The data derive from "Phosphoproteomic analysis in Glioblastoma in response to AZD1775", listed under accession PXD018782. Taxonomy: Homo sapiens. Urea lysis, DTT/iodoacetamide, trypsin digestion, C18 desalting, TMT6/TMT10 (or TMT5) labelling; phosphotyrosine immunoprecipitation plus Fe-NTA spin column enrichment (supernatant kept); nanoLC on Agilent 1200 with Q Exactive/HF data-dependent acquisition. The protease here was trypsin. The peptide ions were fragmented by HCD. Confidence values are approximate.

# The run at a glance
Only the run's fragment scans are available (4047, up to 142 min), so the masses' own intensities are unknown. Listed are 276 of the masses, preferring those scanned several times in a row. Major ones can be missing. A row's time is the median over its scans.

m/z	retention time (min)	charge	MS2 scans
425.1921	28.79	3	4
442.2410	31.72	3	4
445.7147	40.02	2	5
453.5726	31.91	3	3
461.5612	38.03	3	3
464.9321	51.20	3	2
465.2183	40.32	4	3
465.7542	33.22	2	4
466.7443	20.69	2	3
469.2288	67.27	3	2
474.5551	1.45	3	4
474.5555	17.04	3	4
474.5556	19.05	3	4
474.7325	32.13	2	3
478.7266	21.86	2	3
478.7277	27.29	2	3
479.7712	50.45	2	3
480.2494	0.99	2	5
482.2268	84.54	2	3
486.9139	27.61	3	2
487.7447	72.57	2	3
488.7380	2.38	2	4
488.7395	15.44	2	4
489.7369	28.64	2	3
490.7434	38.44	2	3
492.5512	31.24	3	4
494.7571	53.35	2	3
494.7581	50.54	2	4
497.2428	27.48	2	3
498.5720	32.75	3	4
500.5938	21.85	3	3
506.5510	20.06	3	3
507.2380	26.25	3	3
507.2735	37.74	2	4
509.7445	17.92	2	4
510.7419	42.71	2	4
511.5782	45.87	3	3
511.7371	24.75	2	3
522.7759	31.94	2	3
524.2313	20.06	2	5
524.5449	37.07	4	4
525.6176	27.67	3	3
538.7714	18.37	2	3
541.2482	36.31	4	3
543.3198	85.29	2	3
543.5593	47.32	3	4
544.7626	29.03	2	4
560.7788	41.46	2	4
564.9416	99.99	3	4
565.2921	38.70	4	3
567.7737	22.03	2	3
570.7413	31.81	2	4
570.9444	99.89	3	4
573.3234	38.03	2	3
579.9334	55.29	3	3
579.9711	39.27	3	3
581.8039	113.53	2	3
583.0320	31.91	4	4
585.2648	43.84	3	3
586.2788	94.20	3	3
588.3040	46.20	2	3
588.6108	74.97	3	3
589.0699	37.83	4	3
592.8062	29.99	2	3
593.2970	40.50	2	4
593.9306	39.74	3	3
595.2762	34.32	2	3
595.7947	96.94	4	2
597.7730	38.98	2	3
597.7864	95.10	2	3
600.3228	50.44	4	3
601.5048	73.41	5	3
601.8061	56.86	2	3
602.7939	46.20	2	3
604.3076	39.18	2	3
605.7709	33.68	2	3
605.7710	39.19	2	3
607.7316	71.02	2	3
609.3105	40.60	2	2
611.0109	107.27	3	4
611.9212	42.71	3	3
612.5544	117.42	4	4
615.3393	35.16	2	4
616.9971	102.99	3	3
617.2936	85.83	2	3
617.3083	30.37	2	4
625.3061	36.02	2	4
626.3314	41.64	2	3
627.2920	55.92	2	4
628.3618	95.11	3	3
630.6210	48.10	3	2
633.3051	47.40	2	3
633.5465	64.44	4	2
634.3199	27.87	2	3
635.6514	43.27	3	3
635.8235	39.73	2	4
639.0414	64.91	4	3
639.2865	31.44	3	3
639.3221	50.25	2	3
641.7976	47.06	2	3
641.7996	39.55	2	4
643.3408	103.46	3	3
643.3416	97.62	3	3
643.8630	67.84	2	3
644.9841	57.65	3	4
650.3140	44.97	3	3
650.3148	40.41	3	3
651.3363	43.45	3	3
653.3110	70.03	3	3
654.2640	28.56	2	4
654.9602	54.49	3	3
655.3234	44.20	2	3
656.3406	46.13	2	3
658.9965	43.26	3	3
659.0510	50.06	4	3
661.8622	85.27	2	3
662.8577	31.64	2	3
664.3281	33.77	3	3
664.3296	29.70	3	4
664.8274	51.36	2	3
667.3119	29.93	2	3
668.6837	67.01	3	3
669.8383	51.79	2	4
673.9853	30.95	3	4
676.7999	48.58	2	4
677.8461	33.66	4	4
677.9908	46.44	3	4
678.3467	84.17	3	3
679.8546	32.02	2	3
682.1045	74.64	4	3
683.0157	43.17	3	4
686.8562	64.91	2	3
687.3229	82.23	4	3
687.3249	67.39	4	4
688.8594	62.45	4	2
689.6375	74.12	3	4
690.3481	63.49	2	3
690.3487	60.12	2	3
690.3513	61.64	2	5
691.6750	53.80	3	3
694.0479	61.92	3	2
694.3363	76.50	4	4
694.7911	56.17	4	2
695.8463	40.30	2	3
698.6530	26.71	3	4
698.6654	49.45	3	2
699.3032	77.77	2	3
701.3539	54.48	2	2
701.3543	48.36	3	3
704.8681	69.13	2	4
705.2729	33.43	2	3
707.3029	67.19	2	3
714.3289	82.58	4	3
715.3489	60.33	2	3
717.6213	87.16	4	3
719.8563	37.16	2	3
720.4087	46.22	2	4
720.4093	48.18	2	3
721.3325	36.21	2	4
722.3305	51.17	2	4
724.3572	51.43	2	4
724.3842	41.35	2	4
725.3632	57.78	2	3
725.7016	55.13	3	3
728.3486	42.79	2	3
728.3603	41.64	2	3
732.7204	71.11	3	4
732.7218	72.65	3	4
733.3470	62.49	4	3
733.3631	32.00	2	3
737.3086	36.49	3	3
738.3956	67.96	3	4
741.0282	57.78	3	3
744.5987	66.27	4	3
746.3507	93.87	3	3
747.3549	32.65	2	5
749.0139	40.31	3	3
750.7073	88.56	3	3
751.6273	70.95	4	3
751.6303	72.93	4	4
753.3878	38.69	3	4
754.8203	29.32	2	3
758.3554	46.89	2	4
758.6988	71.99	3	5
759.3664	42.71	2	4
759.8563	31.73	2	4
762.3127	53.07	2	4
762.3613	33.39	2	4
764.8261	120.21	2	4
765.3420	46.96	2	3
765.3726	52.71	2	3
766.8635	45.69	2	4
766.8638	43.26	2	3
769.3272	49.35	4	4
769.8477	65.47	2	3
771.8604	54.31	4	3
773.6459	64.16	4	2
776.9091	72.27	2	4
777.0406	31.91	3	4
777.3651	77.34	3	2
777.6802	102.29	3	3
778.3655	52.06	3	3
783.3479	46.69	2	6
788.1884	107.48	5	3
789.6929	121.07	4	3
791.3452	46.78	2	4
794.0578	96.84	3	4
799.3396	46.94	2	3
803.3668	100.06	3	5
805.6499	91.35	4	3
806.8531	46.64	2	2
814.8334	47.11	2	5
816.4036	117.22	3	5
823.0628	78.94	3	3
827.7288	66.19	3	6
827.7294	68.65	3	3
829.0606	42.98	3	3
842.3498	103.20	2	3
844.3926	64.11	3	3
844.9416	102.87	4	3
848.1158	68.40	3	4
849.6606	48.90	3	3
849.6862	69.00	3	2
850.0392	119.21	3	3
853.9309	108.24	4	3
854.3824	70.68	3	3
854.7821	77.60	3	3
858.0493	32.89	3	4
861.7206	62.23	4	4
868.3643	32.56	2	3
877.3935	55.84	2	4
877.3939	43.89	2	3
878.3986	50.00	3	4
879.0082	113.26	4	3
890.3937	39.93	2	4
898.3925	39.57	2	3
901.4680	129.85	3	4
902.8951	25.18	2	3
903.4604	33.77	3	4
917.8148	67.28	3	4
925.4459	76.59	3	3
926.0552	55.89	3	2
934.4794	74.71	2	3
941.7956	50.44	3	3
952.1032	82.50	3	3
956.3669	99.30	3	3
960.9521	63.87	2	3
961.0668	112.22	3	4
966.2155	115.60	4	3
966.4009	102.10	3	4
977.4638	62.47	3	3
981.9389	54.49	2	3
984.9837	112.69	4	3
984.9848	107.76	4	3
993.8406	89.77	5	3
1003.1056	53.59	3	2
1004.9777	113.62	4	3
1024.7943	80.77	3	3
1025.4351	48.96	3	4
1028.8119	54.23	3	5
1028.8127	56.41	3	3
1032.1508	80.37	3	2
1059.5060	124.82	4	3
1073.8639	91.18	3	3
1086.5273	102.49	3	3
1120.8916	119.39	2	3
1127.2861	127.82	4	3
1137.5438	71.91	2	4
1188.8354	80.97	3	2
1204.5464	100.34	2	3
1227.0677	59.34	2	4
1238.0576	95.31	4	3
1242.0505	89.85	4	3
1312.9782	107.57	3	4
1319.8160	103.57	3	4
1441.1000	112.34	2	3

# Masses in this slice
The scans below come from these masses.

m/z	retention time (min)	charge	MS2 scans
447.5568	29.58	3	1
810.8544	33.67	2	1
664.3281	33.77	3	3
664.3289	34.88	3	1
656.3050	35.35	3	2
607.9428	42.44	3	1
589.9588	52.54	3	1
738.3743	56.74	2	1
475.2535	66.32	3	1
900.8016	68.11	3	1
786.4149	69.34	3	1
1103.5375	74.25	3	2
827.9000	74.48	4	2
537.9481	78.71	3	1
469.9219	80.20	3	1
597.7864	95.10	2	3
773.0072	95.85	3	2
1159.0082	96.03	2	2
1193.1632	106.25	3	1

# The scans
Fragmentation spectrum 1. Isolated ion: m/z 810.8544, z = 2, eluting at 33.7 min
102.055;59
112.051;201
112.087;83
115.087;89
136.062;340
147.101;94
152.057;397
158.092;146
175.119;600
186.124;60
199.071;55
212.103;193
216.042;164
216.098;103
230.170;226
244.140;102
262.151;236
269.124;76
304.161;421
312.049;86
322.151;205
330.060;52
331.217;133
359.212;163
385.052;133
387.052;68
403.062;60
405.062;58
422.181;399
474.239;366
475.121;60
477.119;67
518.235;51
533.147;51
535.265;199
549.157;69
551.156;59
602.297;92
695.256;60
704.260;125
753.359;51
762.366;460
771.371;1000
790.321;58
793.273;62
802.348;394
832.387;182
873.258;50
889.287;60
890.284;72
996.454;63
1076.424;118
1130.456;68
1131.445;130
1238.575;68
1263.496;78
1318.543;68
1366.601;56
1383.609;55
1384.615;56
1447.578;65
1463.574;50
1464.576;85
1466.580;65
Potential peptides:
  [TMT6plex]-EDQTEY[Phospho]LEER | very strong
Annotated peaks:
m/z 175.119: y1
m/z 304.161: y2
m/z 359.212: b1
m/z 474.239: b2
m/z 602.297: b3
m/z 832.387: b5
m/z 158.092: y1-NH3
m/z 331.217: a1
m/z 102.055: immonium E
m/z 112.087: immonium R-NH3
m/z 216.042: immonium Y(ph)
m/z 230.170: intact tag

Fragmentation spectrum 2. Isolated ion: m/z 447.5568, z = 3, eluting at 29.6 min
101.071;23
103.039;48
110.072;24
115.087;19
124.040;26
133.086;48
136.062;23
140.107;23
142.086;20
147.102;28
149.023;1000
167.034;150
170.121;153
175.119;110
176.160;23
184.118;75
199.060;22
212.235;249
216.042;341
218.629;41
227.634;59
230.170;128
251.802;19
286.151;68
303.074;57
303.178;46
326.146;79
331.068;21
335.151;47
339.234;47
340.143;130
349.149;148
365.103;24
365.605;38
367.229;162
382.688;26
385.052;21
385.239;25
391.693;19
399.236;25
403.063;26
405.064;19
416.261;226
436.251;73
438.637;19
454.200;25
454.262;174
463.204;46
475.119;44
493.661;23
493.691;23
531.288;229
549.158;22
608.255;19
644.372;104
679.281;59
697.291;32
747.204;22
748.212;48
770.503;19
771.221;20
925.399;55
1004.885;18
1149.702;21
Potential peptides:
  [TMT6plex]-HSY[Phospho]IDLQR | very strong
Annotated peaks:
m/z 175.119: y1
m/z 303.178: y2
m/z 416.261: y3
m/z 531.288: y4
m/z 644.372: y5
m/z 367.229: b1
m/z 184.118: b1^2
m/z 454.262: b2
m/z 227.634: b2^2
m/z 697.291: b3
m/z 349.149: b3^2
m/z 925.399: b5
m/z 463.204: b5^2
m/z 286.151: y2-NH3
m/z 399.236: y3-NH3
m/z 436.251: b2-H2O
m/z 218.629: b2-H2O^2
m/z 679.281: b3-H2O
m/z 340.143: b3-H2O^2
m/z 454.200: b5-H2O^2
m/z 339.234: a1
m/z 101.071: immonium Q
m/z 110.072: immonium H
m/z 216.042: immonium Y(ph)
m/z 230.170: intact tag

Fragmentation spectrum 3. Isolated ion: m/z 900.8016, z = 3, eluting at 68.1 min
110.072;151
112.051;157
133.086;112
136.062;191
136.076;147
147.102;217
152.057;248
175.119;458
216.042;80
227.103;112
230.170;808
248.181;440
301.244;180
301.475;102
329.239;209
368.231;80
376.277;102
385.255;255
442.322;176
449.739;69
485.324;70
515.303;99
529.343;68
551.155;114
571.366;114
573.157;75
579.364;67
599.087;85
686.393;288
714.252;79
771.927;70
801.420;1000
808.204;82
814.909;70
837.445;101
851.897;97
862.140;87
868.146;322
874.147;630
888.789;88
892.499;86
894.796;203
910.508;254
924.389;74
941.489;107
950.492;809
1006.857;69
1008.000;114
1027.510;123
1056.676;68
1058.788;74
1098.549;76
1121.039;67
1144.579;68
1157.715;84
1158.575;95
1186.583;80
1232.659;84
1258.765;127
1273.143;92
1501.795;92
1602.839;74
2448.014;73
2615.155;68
Potential peptides:
  [TMT6plex]-VLEDDPEATY[Phospho]TTSGGK[TMT6plex]IPIR | very strong
Annotated peaks:
m/z 175.119: y1
m/z 385.255: y3
m/z 485.324: y7^2
m/z 1056.676: y8
m/z 1157.715: y9
m/z 579.364: y9^2
m/z 1258.765: y10
m/z 1501.795: y11
m/z 1602.839: y12
m/z 837.445: y13^2
m/z 950.492: y15^2
m/z 1008.000: y16^2
m/z 1186.583: y19^2
m/z 329.239: b1
m/z 442.322: b2
m/z 571.366: b3
m/z 686.393: b4
m/z 801.420: b5
m/z 1027.510: b7
m/z 1098.549: b8
m/z 1158.575: b17^2
m/z 368.231: y3-NH3
m/z 941.489: y15-H2O^2
m/z 1121.039: y18-H2O^2
m/z 301.244: a1
m/z 868.146: precursor-H3PO4^3
m/z 894.796: precursor-H2O^3
m/z 227.103: int(PE)
m/z 136.076: immonium Y
m/z 216.042: immonium Y(ph)
m/z 230.170: intact tag

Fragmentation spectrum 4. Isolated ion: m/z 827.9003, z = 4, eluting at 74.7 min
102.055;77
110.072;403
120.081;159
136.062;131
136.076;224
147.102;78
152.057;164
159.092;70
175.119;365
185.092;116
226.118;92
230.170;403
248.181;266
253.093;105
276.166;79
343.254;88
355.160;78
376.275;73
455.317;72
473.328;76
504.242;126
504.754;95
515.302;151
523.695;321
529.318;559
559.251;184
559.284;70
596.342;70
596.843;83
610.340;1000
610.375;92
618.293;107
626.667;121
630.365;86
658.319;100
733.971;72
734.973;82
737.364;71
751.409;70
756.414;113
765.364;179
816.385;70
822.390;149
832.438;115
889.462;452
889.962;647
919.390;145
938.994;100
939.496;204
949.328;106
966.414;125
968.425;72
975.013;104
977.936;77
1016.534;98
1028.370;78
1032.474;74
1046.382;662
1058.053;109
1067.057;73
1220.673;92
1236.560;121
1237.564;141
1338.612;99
Potential peptides:
  [TMT6plex]-DESGFPK[TMT6plex]PPSYNVATTLPSY[Phospho]DEAER | strong
Annotated peaks:
m/z 175.119: y1
m/z 504.242: y4
m/z 949.328: y7
m/z 1046.382: y8
m/z 523.695: y8^2
m/z 618.293: b4
m/z 765.364: b5
m/z 610.340: b7^2
m/z 832.438: b11^2
m/z 889.462: b12^2
m/z 938.994: b13^2
m/z 1028.370: y8-H2O
m/z 1016.534: b15-NH3^2
m/z 1067.057: b16-NH3^2
m/z 737.364: a5
m/z 559.251: int(PPSYN)
m/z 658.319: int(PPSYNV)
m/z 102.055: immonium E
m/z 120.081: immonium F
m/z 136.076: immonium Y
m/z 230.170: intact tag
m/z 889.962: b12^2 isotope
m/z 939.496: b13^2 isotope

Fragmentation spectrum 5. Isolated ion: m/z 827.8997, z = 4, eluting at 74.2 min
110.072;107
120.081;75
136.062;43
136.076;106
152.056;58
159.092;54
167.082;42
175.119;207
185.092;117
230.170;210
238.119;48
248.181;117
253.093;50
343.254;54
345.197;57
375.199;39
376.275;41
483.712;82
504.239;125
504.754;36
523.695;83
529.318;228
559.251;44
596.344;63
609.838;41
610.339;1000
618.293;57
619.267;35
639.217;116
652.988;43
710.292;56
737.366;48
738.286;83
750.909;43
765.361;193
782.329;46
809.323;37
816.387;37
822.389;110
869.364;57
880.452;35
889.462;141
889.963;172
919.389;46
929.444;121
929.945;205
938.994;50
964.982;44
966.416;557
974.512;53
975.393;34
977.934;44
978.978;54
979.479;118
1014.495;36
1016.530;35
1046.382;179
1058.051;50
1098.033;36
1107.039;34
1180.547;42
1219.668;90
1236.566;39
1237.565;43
The same precursor as scan 4 and at about the same time. A modification may sit on another residue here, which would move the fragments between the two sites. The peaks in common include scan 4's b4, b5, b7^2, y1 and y4.
Potential peptides:
  [TMT6plex]-DESGFPK[TMT6plex]PPSY[Phospho]NVATTLPSYDEAER | strong
  [TMT6plex]-DESGFPK[TMT6plex]PPSYNVAT[Phospho]TLPSYDEAER | very weak
Annotated peaks (top candidate):
m/z 175.119: y1
m/z 375.199: y3
m/z 504.239: y4
m/z 619.267: y5
m/z 782.329: y6
m/z 869.364: y7
m/z 966.416: y8
m/z 483.712: y8^2
m/z 1180.547: y10
m/z 816.387: y19^3
m/z 345.197: b1
m/z 618.293: b4
m/z 765.361: b5
m/z 1219.668: b7
m/z 610.339: b7^2
m/z 750.909: b10^2
m/z 929.444: b12^2
m/z 978.978: b13^2
m/z 1014.495: b14^2
m/z 1107.039: b16-NH3^2
m/z 737.366: a5
m/z 167.082: int(PS-H2O)
m/z 185.092: int(PS)
m/z 639.217: int(PPSY[Phospho]N)
m/z 738.286: int(PPSY[Phospho]NV)
m/z 979.479: int(PK[TMT6plex]PPSY[Phospho])
m/z 120.081: immonium F
m/z 136.076: immonium Y
m/z 230.170: intact tag
m/z 929.945: b12^2 isotope

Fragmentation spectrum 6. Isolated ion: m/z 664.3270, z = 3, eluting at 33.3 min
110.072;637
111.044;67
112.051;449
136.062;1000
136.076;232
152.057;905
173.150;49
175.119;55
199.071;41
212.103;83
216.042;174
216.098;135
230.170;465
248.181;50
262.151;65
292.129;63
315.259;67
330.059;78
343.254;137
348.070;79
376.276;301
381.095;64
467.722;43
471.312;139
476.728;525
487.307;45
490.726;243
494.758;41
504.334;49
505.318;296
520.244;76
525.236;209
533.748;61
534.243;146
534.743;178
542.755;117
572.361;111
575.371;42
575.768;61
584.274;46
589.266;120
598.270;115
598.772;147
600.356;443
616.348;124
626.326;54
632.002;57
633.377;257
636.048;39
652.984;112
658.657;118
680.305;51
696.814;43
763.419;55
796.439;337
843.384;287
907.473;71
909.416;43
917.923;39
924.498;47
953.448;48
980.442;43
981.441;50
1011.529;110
Potential peptides:
  [TMT6plex]-LQEY[Phospho]HSQYQEK[TMT6plex] | very strong
Annotated peaks:
m/z 376.276: y1
m/z 505.318: y2
m/z 633.377: y3
m/z 796.439: y4
m/z 924.498: y5
m/z 1011.529: y6
m/z 343.254: b1
m/z 471.312: b2
m/z 600.356: b3
m/z 843.384: b4
m/z 980.442: b5
m/z 490.726: b5^2
m/z 534.243: b6^2
m/z 598.270: b7^2
m/z 487.307: y2-H2O
m/z 616.348: y3-NH3
m/z 907.473: y5-NH3
m/z 525.236: b6-H2O^2
m/z 589.266: b7-H2O^2
m/z 315.259: a1
m/z 572.361: a3
m/z 658.657: precursor-NH3^3
m/z 216.098: int(SQ)
m/z 292.129: int(QY)
m/z 381.095: int(Y[Phospho]H)
m/z 110.072: immonium H
m/z 136.076: immonium Y
m/z 216.042: immonium Y(ph)
m/z 230.170: intact tag
m/z 534.743: b6^2 isotope
m/z 598.772: b7^2 isotope
m/z 981.441: b5 isotope

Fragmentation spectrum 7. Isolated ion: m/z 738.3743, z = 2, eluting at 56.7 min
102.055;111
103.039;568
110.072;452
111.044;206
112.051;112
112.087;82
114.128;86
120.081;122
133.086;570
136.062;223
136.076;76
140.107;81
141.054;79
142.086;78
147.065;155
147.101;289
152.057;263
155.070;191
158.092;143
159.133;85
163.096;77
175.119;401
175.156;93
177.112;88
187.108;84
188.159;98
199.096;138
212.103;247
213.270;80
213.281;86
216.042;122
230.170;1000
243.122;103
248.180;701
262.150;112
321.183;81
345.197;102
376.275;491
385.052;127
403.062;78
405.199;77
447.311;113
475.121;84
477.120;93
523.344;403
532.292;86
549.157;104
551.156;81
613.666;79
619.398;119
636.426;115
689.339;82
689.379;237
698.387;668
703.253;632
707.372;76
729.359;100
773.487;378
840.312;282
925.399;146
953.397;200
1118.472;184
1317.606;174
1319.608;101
Potential peptides:
  [TMT6plex]-DY[Phospho]DHLFK[TMT6plex] | very strong
Annotated peaks:
m/z 376.275: y1
m/z 523.344: y2
m/z 636.426: y3
m/z 773.487: y4
m/z 345.197: b1
m/z 703.253: b3
m/z 840.312: b4
m/z 953.397: b5
m/z 619.398: y3-NH3
m/z 925.399: a5
m/z 689.379: precursor-H3PO4^2
m/z 729.359: precursor-H2O^2
m/z 110.072: immonium H
m/z 120.081: immonium F
m/z 136.076: immonium Y
m/z 216.042: immonium Y(ph)
m/z 230.170: intact tag

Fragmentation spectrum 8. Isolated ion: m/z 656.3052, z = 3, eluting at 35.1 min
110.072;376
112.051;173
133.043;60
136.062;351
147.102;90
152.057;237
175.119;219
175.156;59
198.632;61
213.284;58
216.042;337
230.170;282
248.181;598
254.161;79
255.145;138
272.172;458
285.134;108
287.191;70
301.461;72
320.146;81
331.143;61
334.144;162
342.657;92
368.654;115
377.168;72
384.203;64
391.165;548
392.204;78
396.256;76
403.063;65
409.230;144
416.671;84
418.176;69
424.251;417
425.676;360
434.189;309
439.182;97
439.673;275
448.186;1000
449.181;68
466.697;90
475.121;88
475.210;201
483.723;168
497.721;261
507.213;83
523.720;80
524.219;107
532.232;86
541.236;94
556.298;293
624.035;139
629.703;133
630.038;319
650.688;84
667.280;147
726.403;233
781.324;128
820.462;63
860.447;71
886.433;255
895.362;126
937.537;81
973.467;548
Potential peptides:
  [TMT6plex]-GHY[Phospho]NNVSC[Carbamidomethyl]AVFHPR | very strong
Annotated peaks:
m/z 175.119: y1
m/z 272.172: y2
m/z 409.230: y3
m/z 556.298: y4
m/z 726.403: y6
m/z 886.433: y7
m/z 973.467: y8
m/z 287.191: b1
m/z 424.251: b2
m/z 667.280: b3
m/z 334.144: b3^2
m/z 781.324: b4
m/z 391.165: b4^2
m/z 895.362: b5
m/z 448.186: b5^2
m/z 497.721: b6^2
m/z 541.236: b7^2
m/z 254.161: y2-H2O
m/z 255.145: y2-NH3
m/z 392.204: y3-NH3
m/z 439.182: b5-H2O^2
m/z 439.673: b5-NH3^2
m/z 532.232: b7-H2O^2
m/z 396.256: a2
m/z 285.134: int(FH)
m/z 331.143: int(C[Carbamidomethyl]AV)
m/z 384.203: int(VFH)
m/z 418.176: int(VSC[Carbamidomethyl]A)
m/z 110.072: immonium H
m/z 133.043: immonium C(cam)
m/z 216.042: immonium Y(ph)
m/z 230.170: intact tag

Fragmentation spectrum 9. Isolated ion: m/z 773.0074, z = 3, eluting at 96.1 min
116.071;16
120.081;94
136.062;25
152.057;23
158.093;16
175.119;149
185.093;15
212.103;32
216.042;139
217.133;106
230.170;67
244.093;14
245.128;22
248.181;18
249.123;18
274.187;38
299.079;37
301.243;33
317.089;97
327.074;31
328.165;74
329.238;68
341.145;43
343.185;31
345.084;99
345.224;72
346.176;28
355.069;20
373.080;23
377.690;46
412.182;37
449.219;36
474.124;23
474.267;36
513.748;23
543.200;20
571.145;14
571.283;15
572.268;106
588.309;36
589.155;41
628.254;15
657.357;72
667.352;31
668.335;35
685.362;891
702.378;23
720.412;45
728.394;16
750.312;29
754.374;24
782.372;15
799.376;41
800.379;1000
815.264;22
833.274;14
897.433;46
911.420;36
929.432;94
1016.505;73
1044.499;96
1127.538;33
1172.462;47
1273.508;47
Potential peptides:
  [TMT6plex]-VY[Phospho]IDPFTY[Phospho]EDPNEAVR | very strong
Annotated peaks:
m/z 175.119: y1
m/z 274.187: y2
m/z 345.224: y3
m/z 474.267: y4
m/z 588.309: y5
m/z 343.185: y6^2
m/z 929.432: y8
m/z 1172.462: y9
m/z 1273.508: y10
m/z 329.238: b1
m/z 572.268: b2
m/z 800.379: b4
m/z 897.433: b5
m/z 1044.499: b6
m/z 158.093: y1-NH3
m/z 571.283: y5-NH3
m/z 668.335: y6-NH3
m/z 911.420: y8-H2O
m/z 628.254: y10-H2O^2
m/z 750.312: y12-H2O^2
m/z 782.372: b4-H2O
m/z 1127.538: b7-H2O
m/z 301.243: a1
m/z 657.357: a3
m/z 1016.505: a6
m/z 212.103: int(PN)
m/z 217.133: int(PF-CO)
m/z 244.093: int(NE)
m/z 245.128: int(PF)
m/z 249.123: int(FT)
m/z 317.089: int(TY[Phospho]-CO)
m/z 327.074: int(TY[Phospho]-H2O)
m/z 328.165: int(PFT-H2O)
m/z 341.145: int(PNE)
m/z 345.084: int(TY[Phospho])
m/z 346.176: int(PFT)
m/z 355.069: int(Y[Phospho]E-H2O)
m/z 373.080: int(Y[Phospho]E)
m/z 412.182: int(PNEA)
m/z 474.124: int(TY[Phospho]E)
m/z 589.155: int(TY[Phospho]ED)
m/z 833.274: int(PFTY[Phospho]ED)
m/z 120.081: immonium F
m/z 216.042: immonium Y(ph)
m/z 230.170: intact tag

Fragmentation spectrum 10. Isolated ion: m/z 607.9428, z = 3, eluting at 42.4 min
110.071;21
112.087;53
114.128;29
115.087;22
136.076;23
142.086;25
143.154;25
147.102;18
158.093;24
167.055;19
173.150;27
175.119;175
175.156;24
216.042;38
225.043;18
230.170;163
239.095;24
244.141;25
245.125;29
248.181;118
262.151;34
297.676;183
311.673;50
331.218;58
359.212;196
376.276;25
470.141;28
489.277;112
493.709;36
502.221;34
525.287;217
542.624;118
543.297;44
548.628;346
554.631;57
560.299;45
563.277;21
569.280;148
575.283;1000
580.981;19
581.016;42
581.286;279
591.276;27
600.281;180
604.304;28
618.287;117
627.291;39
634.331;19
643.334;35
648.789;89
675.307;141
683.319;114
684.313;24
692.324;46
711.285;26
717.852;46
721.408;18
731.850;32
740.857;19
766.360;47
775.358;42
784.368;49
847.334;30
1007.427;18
Potential peptides:
  [TMT6plex]-EPS[Phospho]PVRY[Phospho]DNLSR | very strong
Annotated peaks:
m/z 175.119: y1
m/z 262.151: y2
m/z 489.277: y4
m/z 604.304: y5
m/z 847.334: y6
m/z 502.221: y7^2
m/z 600.281: y9^2
m/z 359.212: b1
m/z 158.093: y1-NH3
m/z 244.141: y2-H2O
m/z 245.125: y2-NH3
m/z 493.709: y7-NH3^2
m/z 591.276: y9-H2O^2
m/z 683.319: y11-H3PO4^2
m/z 525.287: b3-H3PO4
m/z 721.408: b5-H3PO4
m/z 618.287: b8-H3PO4^2
m/z 675.307: b9-H3PO4^2
m/z 731.850: b10-H3PO4^2
m/z 775.358: b11-H3PO4^2
m/z 331.218: a1
m/z 575.283: precursor-H3PO4^3
m/z 711.285: int(PVRY[Phospho]D)
m/z 112.087: immonium R-NH3
m/z 136.076: immonium Y
m/z 216.042: immonium Y(ph)
m/z 230.170: intact tag

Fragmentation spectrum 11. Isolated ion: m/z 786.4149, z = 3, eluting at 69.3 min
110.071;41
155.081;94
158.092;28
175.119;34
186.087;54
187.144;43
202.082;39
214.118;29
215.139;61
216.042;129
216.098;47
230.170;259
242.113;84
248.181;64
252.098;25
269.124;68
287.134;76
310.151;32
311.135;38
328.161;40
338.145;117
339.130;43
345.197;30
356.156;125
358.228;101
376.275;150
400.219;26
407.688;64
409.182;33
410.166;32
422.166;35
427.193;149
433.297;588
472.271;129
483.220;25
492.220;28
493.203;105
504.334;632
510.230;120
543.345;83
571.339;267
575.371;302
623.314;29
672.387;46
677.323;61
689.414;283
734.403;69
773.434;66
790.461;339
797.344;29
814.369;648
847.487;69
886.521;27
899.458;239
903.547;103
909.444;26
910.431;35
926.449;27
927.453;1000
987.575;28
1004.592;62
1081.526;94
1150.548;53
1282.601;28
Potential peptides:
  [TMT6plex]-QNVY[Phospho]IPGSNATLTNAAGK[TMT6plex] | very strong
Annotated peaks:
m/z 376.275: y1
m/z 433.297: y2
m/z 504.334: y3
m/z 575.371: y4
m/z 689.414: y5
m/z 790.461: y6
m/z 903.547: y7
m/z 1004.592: y8
m/z 358.228: b1
m/z 472.271: b2
m/z 571.339: b3
m/z 814.369: b4
m/z 927.453: b5
m/z 1081.526: b7
m/z 1282.601: b9
m/z 672.387: y5-NH3
m/z 773.434: y6-NH3
m/z 886.521: y7-NH3
m/z 987.575: y8-NH3
m/z 797.344: b4-NH3
m/z 909.444: b5-H2O
m/z 910.431: b5-NH3
m/z 1150.548: b8-H2O
m/z 543.345: a3
m/z 899.458: a5
m/z 155.081: int(PG)
m/z 158.092: int(NA-CO)
m/z 186.087: int(NA)
m/z 187.144: int(TL-CO)
m/z 202.082: int(SN)
m/z 214.118: int(NV)
m/z 215.139: int(TL)
m/z 216.098: int(TN)
m/z 242.113: int(PGS)
m/z 269.124: int(NAT-H2O)
m/z 287.134: int(NAT)
m/z 356.156: int(PGSN)
m/z 400.219: int(NATL)
m/z 427.193: int(PGSNA)
m/z 216.042: immonium Y(ph)
m/z 230.170: intact tag

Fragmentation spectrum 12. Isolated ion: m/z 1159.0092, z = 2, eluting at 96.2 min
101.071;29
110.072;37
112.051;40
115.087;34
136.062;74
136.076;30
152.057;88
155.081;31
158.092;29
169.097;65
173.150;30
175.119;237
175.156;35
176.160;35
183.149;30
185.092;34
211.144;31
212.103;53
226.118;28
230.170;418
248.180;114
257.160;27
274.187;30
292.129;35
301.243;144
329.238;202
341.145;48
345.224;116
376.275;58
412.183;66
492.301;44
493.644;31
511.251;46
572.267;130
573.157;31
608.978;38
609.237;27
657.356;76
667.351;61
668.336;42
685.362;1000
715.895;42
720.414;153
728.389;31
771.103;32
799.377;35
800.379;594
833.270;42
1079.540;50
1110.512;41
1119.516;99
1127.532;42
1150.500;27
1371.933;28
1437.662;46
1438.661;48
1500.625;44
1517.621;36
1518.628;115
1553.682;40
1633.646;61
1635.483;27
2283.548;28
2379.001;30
The same neutral mass as scan 9, in a different charge state and at about the same time. Recurring here: that scan's b1, b2, b4, y1, y2 and y3.
Potential peptides:
  [TMT6plex]-VY[Phospho]IDPFTY[Phospho]EDPNEAVR | weak
  [TMT6plex]-VYIDPFT[Phospho]Y[Phospho]EDPNEAVR | very weak
  [TMT6plex]-VY[Phospho]IDPFT[Phospho]YEDPNEAVR | very weak
Annotated peaks (top candidate):
m/z 175.119: y1
m/z 274.187: y2
m/z 345.224: y3
m/z 329.238: b1
m/z 572.267: b2
m/z 800.379: b4
m/z 1517.621: b9
m/z 158.092: y1-NH3
m/z 257.160: y2-NH3
m/z 668.336: y6-NH3
m/z 1127.532: b7-H2O
m/z 301.243: a1
m/z 657.356: a3
m/z 1150.500: precursor-NH3^2
m/z 212.103: int(PN)
m/z 341.145: int(PNE)
m/z 412.183: int(PNEA)
m/z 511.251: int(PNEAV)
m/z 833.270: int(PFTY[Phospho]ED)
m/z 136.076: immonium Y
m/z 230.170: intact tag

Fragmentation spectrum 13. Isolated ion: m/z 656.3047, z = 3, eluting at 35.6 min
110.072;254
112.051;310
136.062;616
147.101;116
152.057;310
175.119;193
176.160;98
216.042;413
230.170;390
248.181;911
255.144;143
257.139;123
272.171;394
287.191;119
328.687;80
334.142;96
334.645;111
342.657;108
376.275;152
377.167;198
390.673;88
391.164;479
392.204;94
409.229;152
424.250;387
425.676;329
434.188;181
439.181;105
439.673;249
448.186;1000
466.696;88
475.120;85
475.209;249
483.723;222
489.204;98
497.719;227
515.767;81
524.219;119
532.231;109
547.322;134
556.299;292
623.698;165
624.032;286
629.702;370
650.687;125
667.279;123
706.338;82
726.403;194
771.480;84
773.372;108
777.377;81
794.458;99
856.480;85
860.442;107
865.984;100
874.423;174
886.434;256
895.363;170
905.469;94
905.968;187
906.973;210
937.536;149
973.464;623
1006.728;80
Same precursor as scan 8 and at about the same time. Shared peaks include scan 8's b6^2, y1, y2, y3, y4, y6, y7 and y8.
Potential peptides:
  [TMT6plex]-GHY[Phospho]NNVSC[Carbamidomethyl]AVFHPR | very strong
Annotated peaks:
m/z 175.119: y1
m/z 272.171: y2
m/z 409.229: y3
m/z 556.299: y4
m/z 726.403: y6
m/z 886.434: y7
m/z 973.464: y8
m/z 287.191: b1
m/z 424.250: b2
m/z 667.279: b3
m/z 334.142: b3^2
m/z 391.164: b4^2
m/z 895.363: b5
m/z 448.186: b5^2
m/z 497.719: b6^2
m/z 255.144: y2-NH3
m/z 392.204: y3-NH3
m/z 439.181: b5-H2O^2
m/z 439.673: b5-NH3^2
m/z 489.204: b6-NH3^2
m/z 532.231: b7-H2O^2
m/z 110.072: immonium H
m/z 216.042: immonium Y(ph)
m/z 230.170: intact tag

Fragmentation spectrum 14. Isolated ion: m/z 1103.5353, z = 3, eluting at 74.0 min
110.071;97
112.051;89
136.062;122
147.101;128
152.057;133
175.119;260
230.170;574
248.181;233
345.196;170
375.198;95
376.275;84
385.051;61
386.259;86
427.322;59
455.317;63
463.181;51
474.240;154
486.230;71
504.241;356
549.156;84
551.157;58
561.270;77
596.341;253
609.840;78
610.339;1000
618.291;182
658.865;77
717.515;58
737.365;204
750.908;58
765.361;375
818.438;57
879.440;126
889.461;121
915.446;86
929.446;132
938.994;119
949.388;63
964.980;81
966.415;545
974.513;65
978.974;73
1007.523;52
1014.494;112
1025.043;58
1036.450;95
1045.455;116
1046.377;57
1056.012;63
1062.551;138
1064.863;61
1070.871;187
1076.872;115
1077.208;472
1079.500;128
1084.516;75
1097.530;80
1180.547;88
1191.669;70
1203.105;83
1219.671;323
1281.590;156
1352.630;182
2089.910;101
The same neutral mass as scan 4, at another charge. A modification may sit on another residue here, which would move the fragments between the two sites. The peaks in common include that scan's b4, b5, b7^2, y1 and y4.
Potential peptides:
  [TMT6plex]-DESGFPK[TMT6plex]PPSY[Phospho]NVATTLPSYDEAER | very strong
Annotated peaks:
m/z 175.119: y1
m/z 375.198: y3
m/z 504.241: y4
m/z 966.415: y8
m/z 1079.500: y9
m/z 1180.547: y10
m/z 1281.590: y11
m/z 1352.630: y12
m/z 2089.910: y18
m/z 1045.455: y18^2
m/z 345.196: b1
m/z 474.240: b2
m/z 561.270: b3
m/z 618.291: b4
m/z 765.361: b5
m/z 1219.671: b7
m/z 610.339: b7^2
m/z 658.865: b8^2
m/z 750.908: b10^2
m/z 929.446: b12^2
m/z 978.974: b13^2
m/z 1014.494: b14^2
m/z 486.230: y4-H2O
m/z 949.388: y8-NH3
m/z 1036.450: y18-H2O^2
m/z 1056.012: b15-H2O^2
m/z 737.365: a5
m/z 1191.669: a7
m/z 1070.871: precursor-H3PO4^3
m/z 1097.530: precursor-H2O^3
m/z 427.322: int(PK[TMT6plex]-CO)
m/z 455.317: int(PK[TMT6plex])
m/z 463.181: int(PSYD)
m/z 230.170: intact tag

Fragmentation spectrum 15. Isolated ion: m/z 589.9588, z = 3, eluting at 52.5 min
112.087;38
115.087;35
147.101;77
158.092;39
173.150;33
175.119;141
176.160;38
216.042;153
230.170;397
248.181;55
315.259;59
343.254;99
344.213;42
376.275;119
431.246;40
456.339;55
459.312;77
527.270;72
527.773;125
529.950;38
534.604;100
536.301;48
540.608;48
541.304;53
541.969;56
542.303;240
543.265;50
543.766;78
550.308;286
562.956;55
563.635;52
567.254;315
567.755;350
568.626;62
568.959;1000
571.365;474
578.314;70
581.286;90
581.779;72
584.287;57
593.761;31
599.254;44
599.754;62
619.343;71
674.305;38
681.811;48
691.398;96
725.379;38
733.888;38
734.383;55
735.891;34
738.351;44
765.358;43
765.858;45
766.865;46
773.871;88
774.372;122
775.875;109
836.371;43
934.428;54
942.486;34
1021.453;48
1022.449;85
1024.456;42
Potential peptides:
  [TMT6plex]-LLDY[Phospho]RDC[Carbamidomethyl]M[Oxidation]K[TMT6plex] | strong
Annotated peaks:
m/z 376.275: y1
m/z 599.254: y6^2
m/z 343.254: b1
m/z 456.339: b2
m/z 571.365: b3
m/z 543.265: b6^2
m/z 459.312: y2-CH4SO
m/z 619.343: y3-CH4SO
m/z 567.254: y6-CH4SO^2
m/z 315.259: a1
m/z 568.626: precursor-CH4SO^3
m/z 584.287: precursor-NH3^3
m/z 112.087: immonium R-NH3
m/z 216.042: immonium Y(ph)
m/z 230.170: intact tag
m/z 567.755: y6-CH4SO^2 isotope
m/z 599.754: y6^2 isotope

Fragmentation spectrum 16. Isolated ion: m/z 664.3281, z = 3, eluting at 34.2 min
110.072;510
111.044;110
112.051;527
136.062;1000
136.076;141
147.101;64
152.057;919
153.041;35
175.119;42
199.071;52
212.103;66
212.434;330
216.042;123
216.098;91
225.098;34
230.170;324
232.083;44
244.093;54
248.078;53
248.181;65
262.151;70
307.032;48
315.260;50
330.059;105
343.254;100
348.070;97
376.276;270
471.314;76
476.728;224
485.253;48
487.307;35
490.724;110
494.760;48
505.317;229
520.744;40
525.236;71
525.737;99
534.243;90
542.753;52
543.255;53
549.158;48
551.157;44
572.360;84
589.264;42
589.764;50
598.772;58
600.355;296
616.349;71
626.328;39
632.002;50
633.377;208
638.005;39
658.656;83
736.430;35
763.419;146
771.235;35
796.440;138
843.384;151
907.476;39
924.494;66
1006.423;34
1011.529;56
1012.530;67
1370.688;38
Same precursor as scan 6. Shared peaks include scan 6's b5^2, b6^2, y1, y2, y3, y4, y5 and y6.
Potential peptides:
  [TMT6plex]-LQEY[Phospho]HSQYQEK[TMT6plex] | very strong
Annotated peaks:
m/z 376.276: y1
m/z 505.317: y2
m/z 633.377: y3
m/z 796.440: y4
m/z 924.494: y5
m/z 1011.529: y6
m/z 343.254: b1
m/z 471.314: b2
m/z 600.355: b3
m/z 843.384: b4
m/z 490.724: b5^2
m/z 534.243: b6^2
m/z 487.307: y2-H2O
m/z 616.349: y3-NH3
m/z 907.476: y5-NH3
m/z 525.236: b6-H2O^2
m/z 589.264: b7-H2O^2
m/z 315.260: a1
m/z 572.360: a3
m/z 658.656: precursor-NH3^3
m/z 110.072: immonium H
m/z 136.076: immonium Y
m/z 216.042: immonium Y(ph)
m/z 230.170: intact tag
m/z 589.764: b7-H2O^2 isotope
m/z 1012.530: y6 isotope

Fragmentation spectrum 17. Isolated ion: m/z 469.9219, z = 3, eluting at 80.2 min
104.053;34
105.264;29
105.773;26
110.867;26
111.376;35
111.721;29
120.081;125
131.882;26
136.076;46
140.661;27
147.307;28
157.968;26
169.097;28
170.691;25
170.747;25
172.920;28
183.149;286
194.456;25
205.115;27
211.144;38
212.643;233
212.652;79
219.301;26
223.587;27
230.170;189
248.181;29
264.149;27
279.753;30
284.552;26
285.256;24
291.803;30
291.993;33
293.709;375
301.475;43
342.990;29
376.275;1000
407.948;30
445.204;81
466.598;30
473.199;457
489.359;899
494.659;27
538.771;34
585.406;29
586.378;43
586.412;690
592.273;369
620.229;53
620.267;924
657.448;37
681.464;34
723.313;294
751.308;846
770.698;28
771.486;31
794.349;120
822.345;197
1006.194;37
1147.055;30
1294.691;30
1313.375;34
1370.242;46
Potential peptides:
  [TMT6plex]-Y[Phospho]FMAPLK[TMT6plex] | very strong
Annotated peaks:
m/z 376.275: y1
m/z 489.359: y2
m/z 586.412: y3
m/z 293.709: y3^2
m/z 657.448: y4
m/z 473.199: b1
m/z 620.267: b2
m/z 751.308: b3
m/z 822.345: b4
m/z 445.204: a1
m/z 592.273: a2
m/z 723.313: a3
m/z 794.349: a4
m/z 169.097: int(AP)
m/z 183.149: int(PL-CO)
m/z 211.144: int(PL)
m/z 104.053: immonium M
m/z 120.081: immonium F
m/z 136.076: immonium Y
m/z 230.170: intact tag

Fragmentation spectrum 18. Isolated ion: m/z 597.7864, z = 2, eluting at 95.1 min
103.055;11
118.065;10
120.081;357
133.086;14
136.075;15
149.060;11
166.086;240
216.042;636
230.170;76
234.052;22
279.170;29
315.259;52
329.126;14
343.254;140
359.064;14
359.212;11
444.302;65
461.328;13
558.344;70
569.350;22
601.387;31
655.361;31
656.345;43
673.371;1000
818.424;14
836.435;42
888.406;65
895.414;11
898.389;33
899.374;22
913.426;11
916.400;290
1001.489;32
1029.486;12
Potential peptides:
  [TMT6plex]-ITNDY[Phospho]IF | very strong
Annotated peaks:
m/z 166.086: y1
m/z 279.170: y2
m/z 343.254: b1
m/z 444.302: b2
m/z 558.344: b3
m/z 673.371: b4
m/z 916.400: b5
m/z 1029.486: b6
m/z 655.361: b4-H2O
m/z 656.345: b4-NH3
m/z 898.389: b5-H2O
m/z 899.374: b5-NH3
m/z 315.259: a1
m/z 888.406: a5
m/z 1001.489: a6
m/z 359.064: int(DY[Phospho])
m/z 120.081: immonium F
m/z 136.075: immonium Y
m/z 216.042: immonium Y(ph)
m/z 230.170: intact tag

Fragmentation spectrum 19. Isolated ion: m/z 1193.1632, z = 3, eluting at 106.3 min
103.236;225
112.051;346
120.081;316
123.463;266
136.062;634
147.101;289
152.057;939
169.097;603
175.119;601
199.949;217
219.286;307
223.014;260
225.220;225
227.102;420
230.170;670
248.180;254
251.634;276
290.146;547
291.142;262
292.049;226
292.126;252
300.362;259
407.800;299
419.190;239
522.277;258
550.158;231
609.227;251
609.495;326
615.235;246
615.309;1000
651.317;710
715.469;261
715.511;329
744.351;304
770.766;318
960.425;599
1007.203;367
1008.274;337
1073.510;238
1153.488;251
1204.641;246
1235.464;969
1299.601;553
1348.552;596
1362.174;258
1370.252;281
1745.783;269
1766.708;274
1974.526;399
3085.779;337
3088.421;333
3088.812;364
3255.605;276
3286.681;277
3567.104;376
Potential peptides:
  [TMT6plex]-YEEPEY[Phospho]DIPAFGFDS[Phospho]EPELSEEPVEDR | strong
Annotated peaks:
m/z 175.119: y1
m/z 290.146: y2
m/z 419.190: y3
m/z 615.309: y5
m/z 744.351: y6
m/z 960.425: y8
m/z 1073.510: y9
m/z 1299.601: y11
m/z 522.277: b2
m/z 651.317: b3
m/z 1235.464: b7
m/z 1348.552: b8
m/z 120.081: immonium F
m/z 230.170: intact tag

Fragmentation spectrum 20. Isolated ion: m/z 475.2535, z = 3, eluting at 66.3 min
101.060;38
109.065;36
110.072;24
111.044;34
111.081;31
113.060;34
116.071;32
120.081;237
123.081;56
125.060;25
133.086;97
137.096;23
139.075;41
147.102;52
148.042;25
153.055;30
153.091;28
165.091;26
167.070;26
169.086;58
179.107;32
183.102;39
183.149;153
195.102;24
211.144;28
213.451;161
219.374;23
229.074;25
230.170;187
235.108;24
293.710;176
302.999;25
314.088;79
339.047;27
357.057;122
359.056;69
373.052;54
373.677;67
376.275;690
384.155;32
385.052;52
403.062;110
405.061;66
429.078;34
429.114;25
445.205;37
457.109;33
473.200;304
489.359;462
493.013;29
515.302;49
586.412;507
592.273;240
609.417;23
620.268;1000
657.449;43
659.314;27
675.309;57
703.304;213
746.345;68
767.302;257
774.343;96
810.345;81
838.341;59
Against scan 17, this peptide measures about 15.99 Da heavier. Recurring here: that scan's b1, b2, y1, y2, y3, y3^2 and y4. Shifted by that mass: that scan's b3 to 767.302, b4 to 838.341.
Potential peptides:
  [TMT6plex]-Y[Phospho]FM[Oxidation]APLK[TMT6plex] | very strong
Annotated peaks:
m/z 376.275: y1
m/z 489.359: y2
m/z 586.412: y3
m/z 293.710: y3^2
m/z 657.449: y4
m/z 473.200: b1
m/z 620.268: b2
m/z 767.302: b3
m/z 838.341: b4
m/z 703.304: b3-CH4SO
m/z 774.343: b4-CH4SO
m/z 445.205: a1
m/z 592.273: a2
m/z 810.345: a4
m/z 183.149: int(PL-CO)
m/z 211.144: int(PL)
m/z 120.081: immonium F
m/z 230.170: intact tag

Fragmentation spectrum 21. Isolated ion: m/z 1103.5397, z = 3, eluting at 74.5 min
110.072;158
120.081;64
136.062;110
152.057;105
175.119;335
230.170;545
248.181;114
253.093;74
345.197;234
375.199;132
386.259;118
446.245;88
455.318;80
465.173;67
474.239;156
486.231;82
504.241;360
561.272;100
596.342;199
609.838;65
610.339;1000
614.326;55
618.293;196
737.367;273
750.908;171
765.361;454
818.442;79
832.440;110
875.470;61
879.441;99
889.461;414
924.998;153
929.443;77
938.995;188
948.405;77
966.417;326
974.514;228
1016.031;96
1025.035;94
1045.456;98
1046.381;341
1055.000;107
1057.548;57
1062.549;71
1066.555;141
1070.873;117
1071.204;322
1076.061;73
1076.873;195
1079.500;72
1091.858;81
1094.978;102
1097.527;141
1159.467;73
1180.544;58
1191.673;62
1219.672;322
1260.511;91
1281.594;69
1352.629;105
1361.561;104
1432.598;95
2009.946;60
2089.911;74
Same precursor as scan 14 and at about the same time. A modification may sit on another residue here, which would move the fragments between the two sites. Shared peaks include scan 14's b7, b7^2, b10^2, y1, y3, y4, y18 and y18^2.
Potential peptides:
  [TMT6plex]-DESGFPK[TMT6plex]PPSYNVATTLPSY[Phospho]DEAER | strong
Annotated peaks:
m/z 175.119: y1
m/z 375.199: y3
m/z 504.241: y4
m/z 1046.381: y8
m/z 1159.467: y9
m/z 1260.511: y10
m/z 1361.561: y11
m/z 1432.598: y12
m/z 948.405: y16^2
m/z 2089.911: y18
m/z 1045.456: y18^2
m/z 345.197: b1
m/z 474.239: b2
m/z 561.272: b3
m/z 618.293: b4
m/z 765.361: b5
m/z 1219.672: b7
m/z 610.339: b7^2
m/z 750.908: b10^2
m/z 832.440: b11^2
m/z 889.461: b12^2
m/z 938.995: b13^2
m/z 974.514: b14^2
m/z 1025.035: b15^2
m/z 486.231: y4-H2O
m/z 1016.031: b15-H2O^2
m/z 1066.555: b16-H2O^2
m/z 446.245: a2
m/z 737.367: a5
m/z 1191.673: a7
m/z 1070.873: precursor-H3PO4^3
m/z 1097.527: precursor-H2O^3
m/z 455.318: int(PK[TMT6plex])
m/z 120.081: immonium F
m/z 230.170: intact tag
m/z 1071.204: precursor-H3PO4^3 isotope

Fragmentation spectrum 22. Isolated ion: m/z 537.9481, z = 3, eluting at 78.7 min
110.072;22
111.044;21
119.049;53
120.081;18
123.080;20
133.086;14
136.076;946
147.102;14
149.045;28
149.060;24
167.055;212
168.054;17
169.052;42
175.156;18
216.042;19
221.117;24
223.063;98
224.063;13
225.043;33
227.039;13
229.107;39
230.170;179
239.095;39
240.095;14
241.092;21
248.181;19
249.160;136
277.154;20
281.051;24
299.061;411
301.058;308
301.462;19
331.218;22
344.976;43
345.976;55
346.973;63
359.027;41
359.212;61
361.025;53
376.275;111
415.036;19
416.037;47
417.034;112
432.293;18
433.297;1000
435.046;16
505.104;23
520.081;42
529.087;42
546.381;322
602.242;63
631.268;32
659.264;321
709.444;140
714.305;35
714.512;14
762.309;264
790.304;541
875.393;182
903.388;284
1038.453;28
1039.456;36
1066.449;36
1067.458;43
Potential peptides:
  [TMT6plex]-EY[Phospho]GMIYLGK[TMT6plex] | very strong
Annotated peaks:
m/z 376.275: y1
m/z 433.297: y2
m/z 546.381: y3
m/z 709.444: y4
m/z 359.212: b1
m/z 602.242: b2
m/z 659.264: b3
m/z 790.304: b4
m/z 903.388: b5
m/z 1066.449: b6
m/z 331.218: a1
m/z 631.268: a3
m/z 762.309: a4
m/z 875.393: a5
m/z 1038.453: a6
m/z 249.160: int(IY-CO)
m/z 277.154: int(IY)
m/z 301.058: int(Y[Phospho]G)
m/z 136.076: immonium Y
m/z 216.042: immonium Y(ph)
m/z 230.170: intact tag
m/z 1039.456: a6 isotope
m/z 1067.458: b6 isotope

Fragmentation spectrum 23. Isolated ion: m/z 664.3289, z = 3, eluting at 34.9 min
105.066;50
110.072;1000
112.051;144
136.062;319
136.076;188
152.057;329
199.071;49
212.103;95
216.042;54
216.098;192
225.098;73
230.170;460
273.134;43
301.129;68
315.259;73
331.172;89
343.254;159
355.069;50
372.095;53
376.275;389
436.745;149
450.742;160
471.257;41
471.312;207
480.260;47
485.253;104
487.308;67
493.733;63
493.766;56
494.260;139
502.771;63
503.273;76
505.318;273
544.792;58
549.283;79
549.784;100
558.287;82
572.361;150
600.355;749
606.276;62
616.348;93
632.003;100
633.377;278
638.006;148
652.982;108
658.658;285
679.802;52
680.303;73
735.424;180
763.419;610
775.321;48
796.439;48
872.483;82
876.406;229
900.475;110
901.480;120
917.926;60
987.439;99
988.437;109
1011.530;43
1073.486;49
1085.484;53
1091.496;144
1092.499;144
The same precursor as scan 16. A modification may sit on another residue here, which would move the fragments between the two sites. Shared peaks include scan 16's b1, b2, b3, y1, y2 and y3.
Potential peptides:
  [TMT6plex]-LQEYHSQY[Phospho]QEK[TMT6plex] | very strong
Annotated peaks:
m/z 376.275: y1
m/z 505.318: y2
m/z 633.377: y3
m/z 876.406: y4
m/z 1091.496: y6
m/z 343.254: b1
m/z 471.312: b2
m/z 600.355: b3
m/z 763.419: b4
m/z 900.475: b5
m/z 450.742: b5^2
m/z 494.260: b6^2
m/z 558.287: b7^2
m/z 679.802: b8^2
m/z 487.308: y2-H2O
m/z 616.348: y3-NH3
m/z 987.439: y5-NH3
m/z 493.733: y5-H2O^2
m/z 1073.486: y6-H2O
m/z 485.253: b6-H2O^2
m/z 549.283: b7-H2O^2
m/z 315.259: a1
m/z 572.361: a3
m/z 735.424: a4
m/z 872.483: a5
m/z 658.658: precursor-NH3^3
m/z 216.098: int(SQ)
m/z 225.098: int(HS)
m/z 273.134: int(YH-CO)
m/z 301.129: int(YH)
m/z 372.095: int(QY[Phospho])
m/z 110.072: immonium H
m/z 136.076: immonium Y
m/z 216.042: immonium Y(ph)
m/z 230.170: intact tag
m/z 549.784: b7-H2O^2 isotope
m/z 680.303: b8^2 isotope
m/z 901.480: b5 isotope
m/z 988.437: y5-NH3 isotope
m/z 1092.499: y6 isotope

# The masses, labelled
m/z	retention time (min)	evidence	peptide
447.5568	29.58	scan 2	[TMT6plex]-HSY[Phospho]IDLQR
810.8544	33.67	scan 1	[TMT6plex]-EDQTEY[Phospho]LEER
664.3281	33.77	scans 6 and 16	[TMT6plex]-LQEY[Phospho]HSQYQEK[TMT6plex]
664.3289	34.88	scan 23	[TMT6plex]-LQEYHSQY[Phospho]QEK[TMT6plex]
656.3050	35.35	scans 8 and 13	[TMT6plex]-GHY[Phospho]NNVSC[Carbamidomethyl]AVFHPR
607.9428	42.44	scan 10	[TMT6plex]-EPS[Phospho]PVRY[Phospho]DNLSR
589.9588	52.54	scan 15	[TMT6plex]-LLDY[Phospho]RDC[Carbamidomethyl]M[Oxidation]K[TMT6plex]
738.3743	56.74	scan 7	[TMT6plex]-DY[Phospho]DHLFK[TMT6plex]
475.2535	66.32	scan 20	[TMT6plex]-Y[Phospho]FM[Oxidation]APLK[TMT6plex]
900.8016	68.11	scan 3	[TMT6plex]-VLEDDPEATY[Phospho]TTSGGK[TMT6plex]IPIR
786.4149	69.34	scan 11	[TMT6plex]-QNVY[Phospho]IPGSNATLTNAAGK[TMT6plex]
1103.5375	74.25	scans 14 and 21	[TMT6plex]-DESGFPK[TMT6plex]PPSY[Phospho]NVATTLPSYDEAER
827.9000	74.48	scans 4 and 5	[TMT6plex]-DESGFPK[TMT6plex]PPSY[Phospho]NVATTLPSYDEAER (site uncertain)
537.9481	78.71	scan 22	[TMT6plex]-EY[Phospho]GMIYLGK[TMT6plex]
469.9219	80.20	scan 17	[TMT6plex]-Y[Phospho]FMAPLK[TMT6plex]
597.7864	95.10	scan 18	[TMT6plex]-ITNDY[Phospho]IF
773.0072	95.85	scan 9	[TMT6plex]-VY[Phospho]IDPFTY[Phospho]EDPNEAVR
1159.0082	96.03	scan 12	[TMT6plex]-VY[Phospho]IDPFTY[Phospho]EDPNEAVR (site uncertain)
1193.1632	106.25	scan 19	[TMT6plex]-YEEPEY[Phospho]DIPAFGFDS[Phospho]EPELSEEPVEDR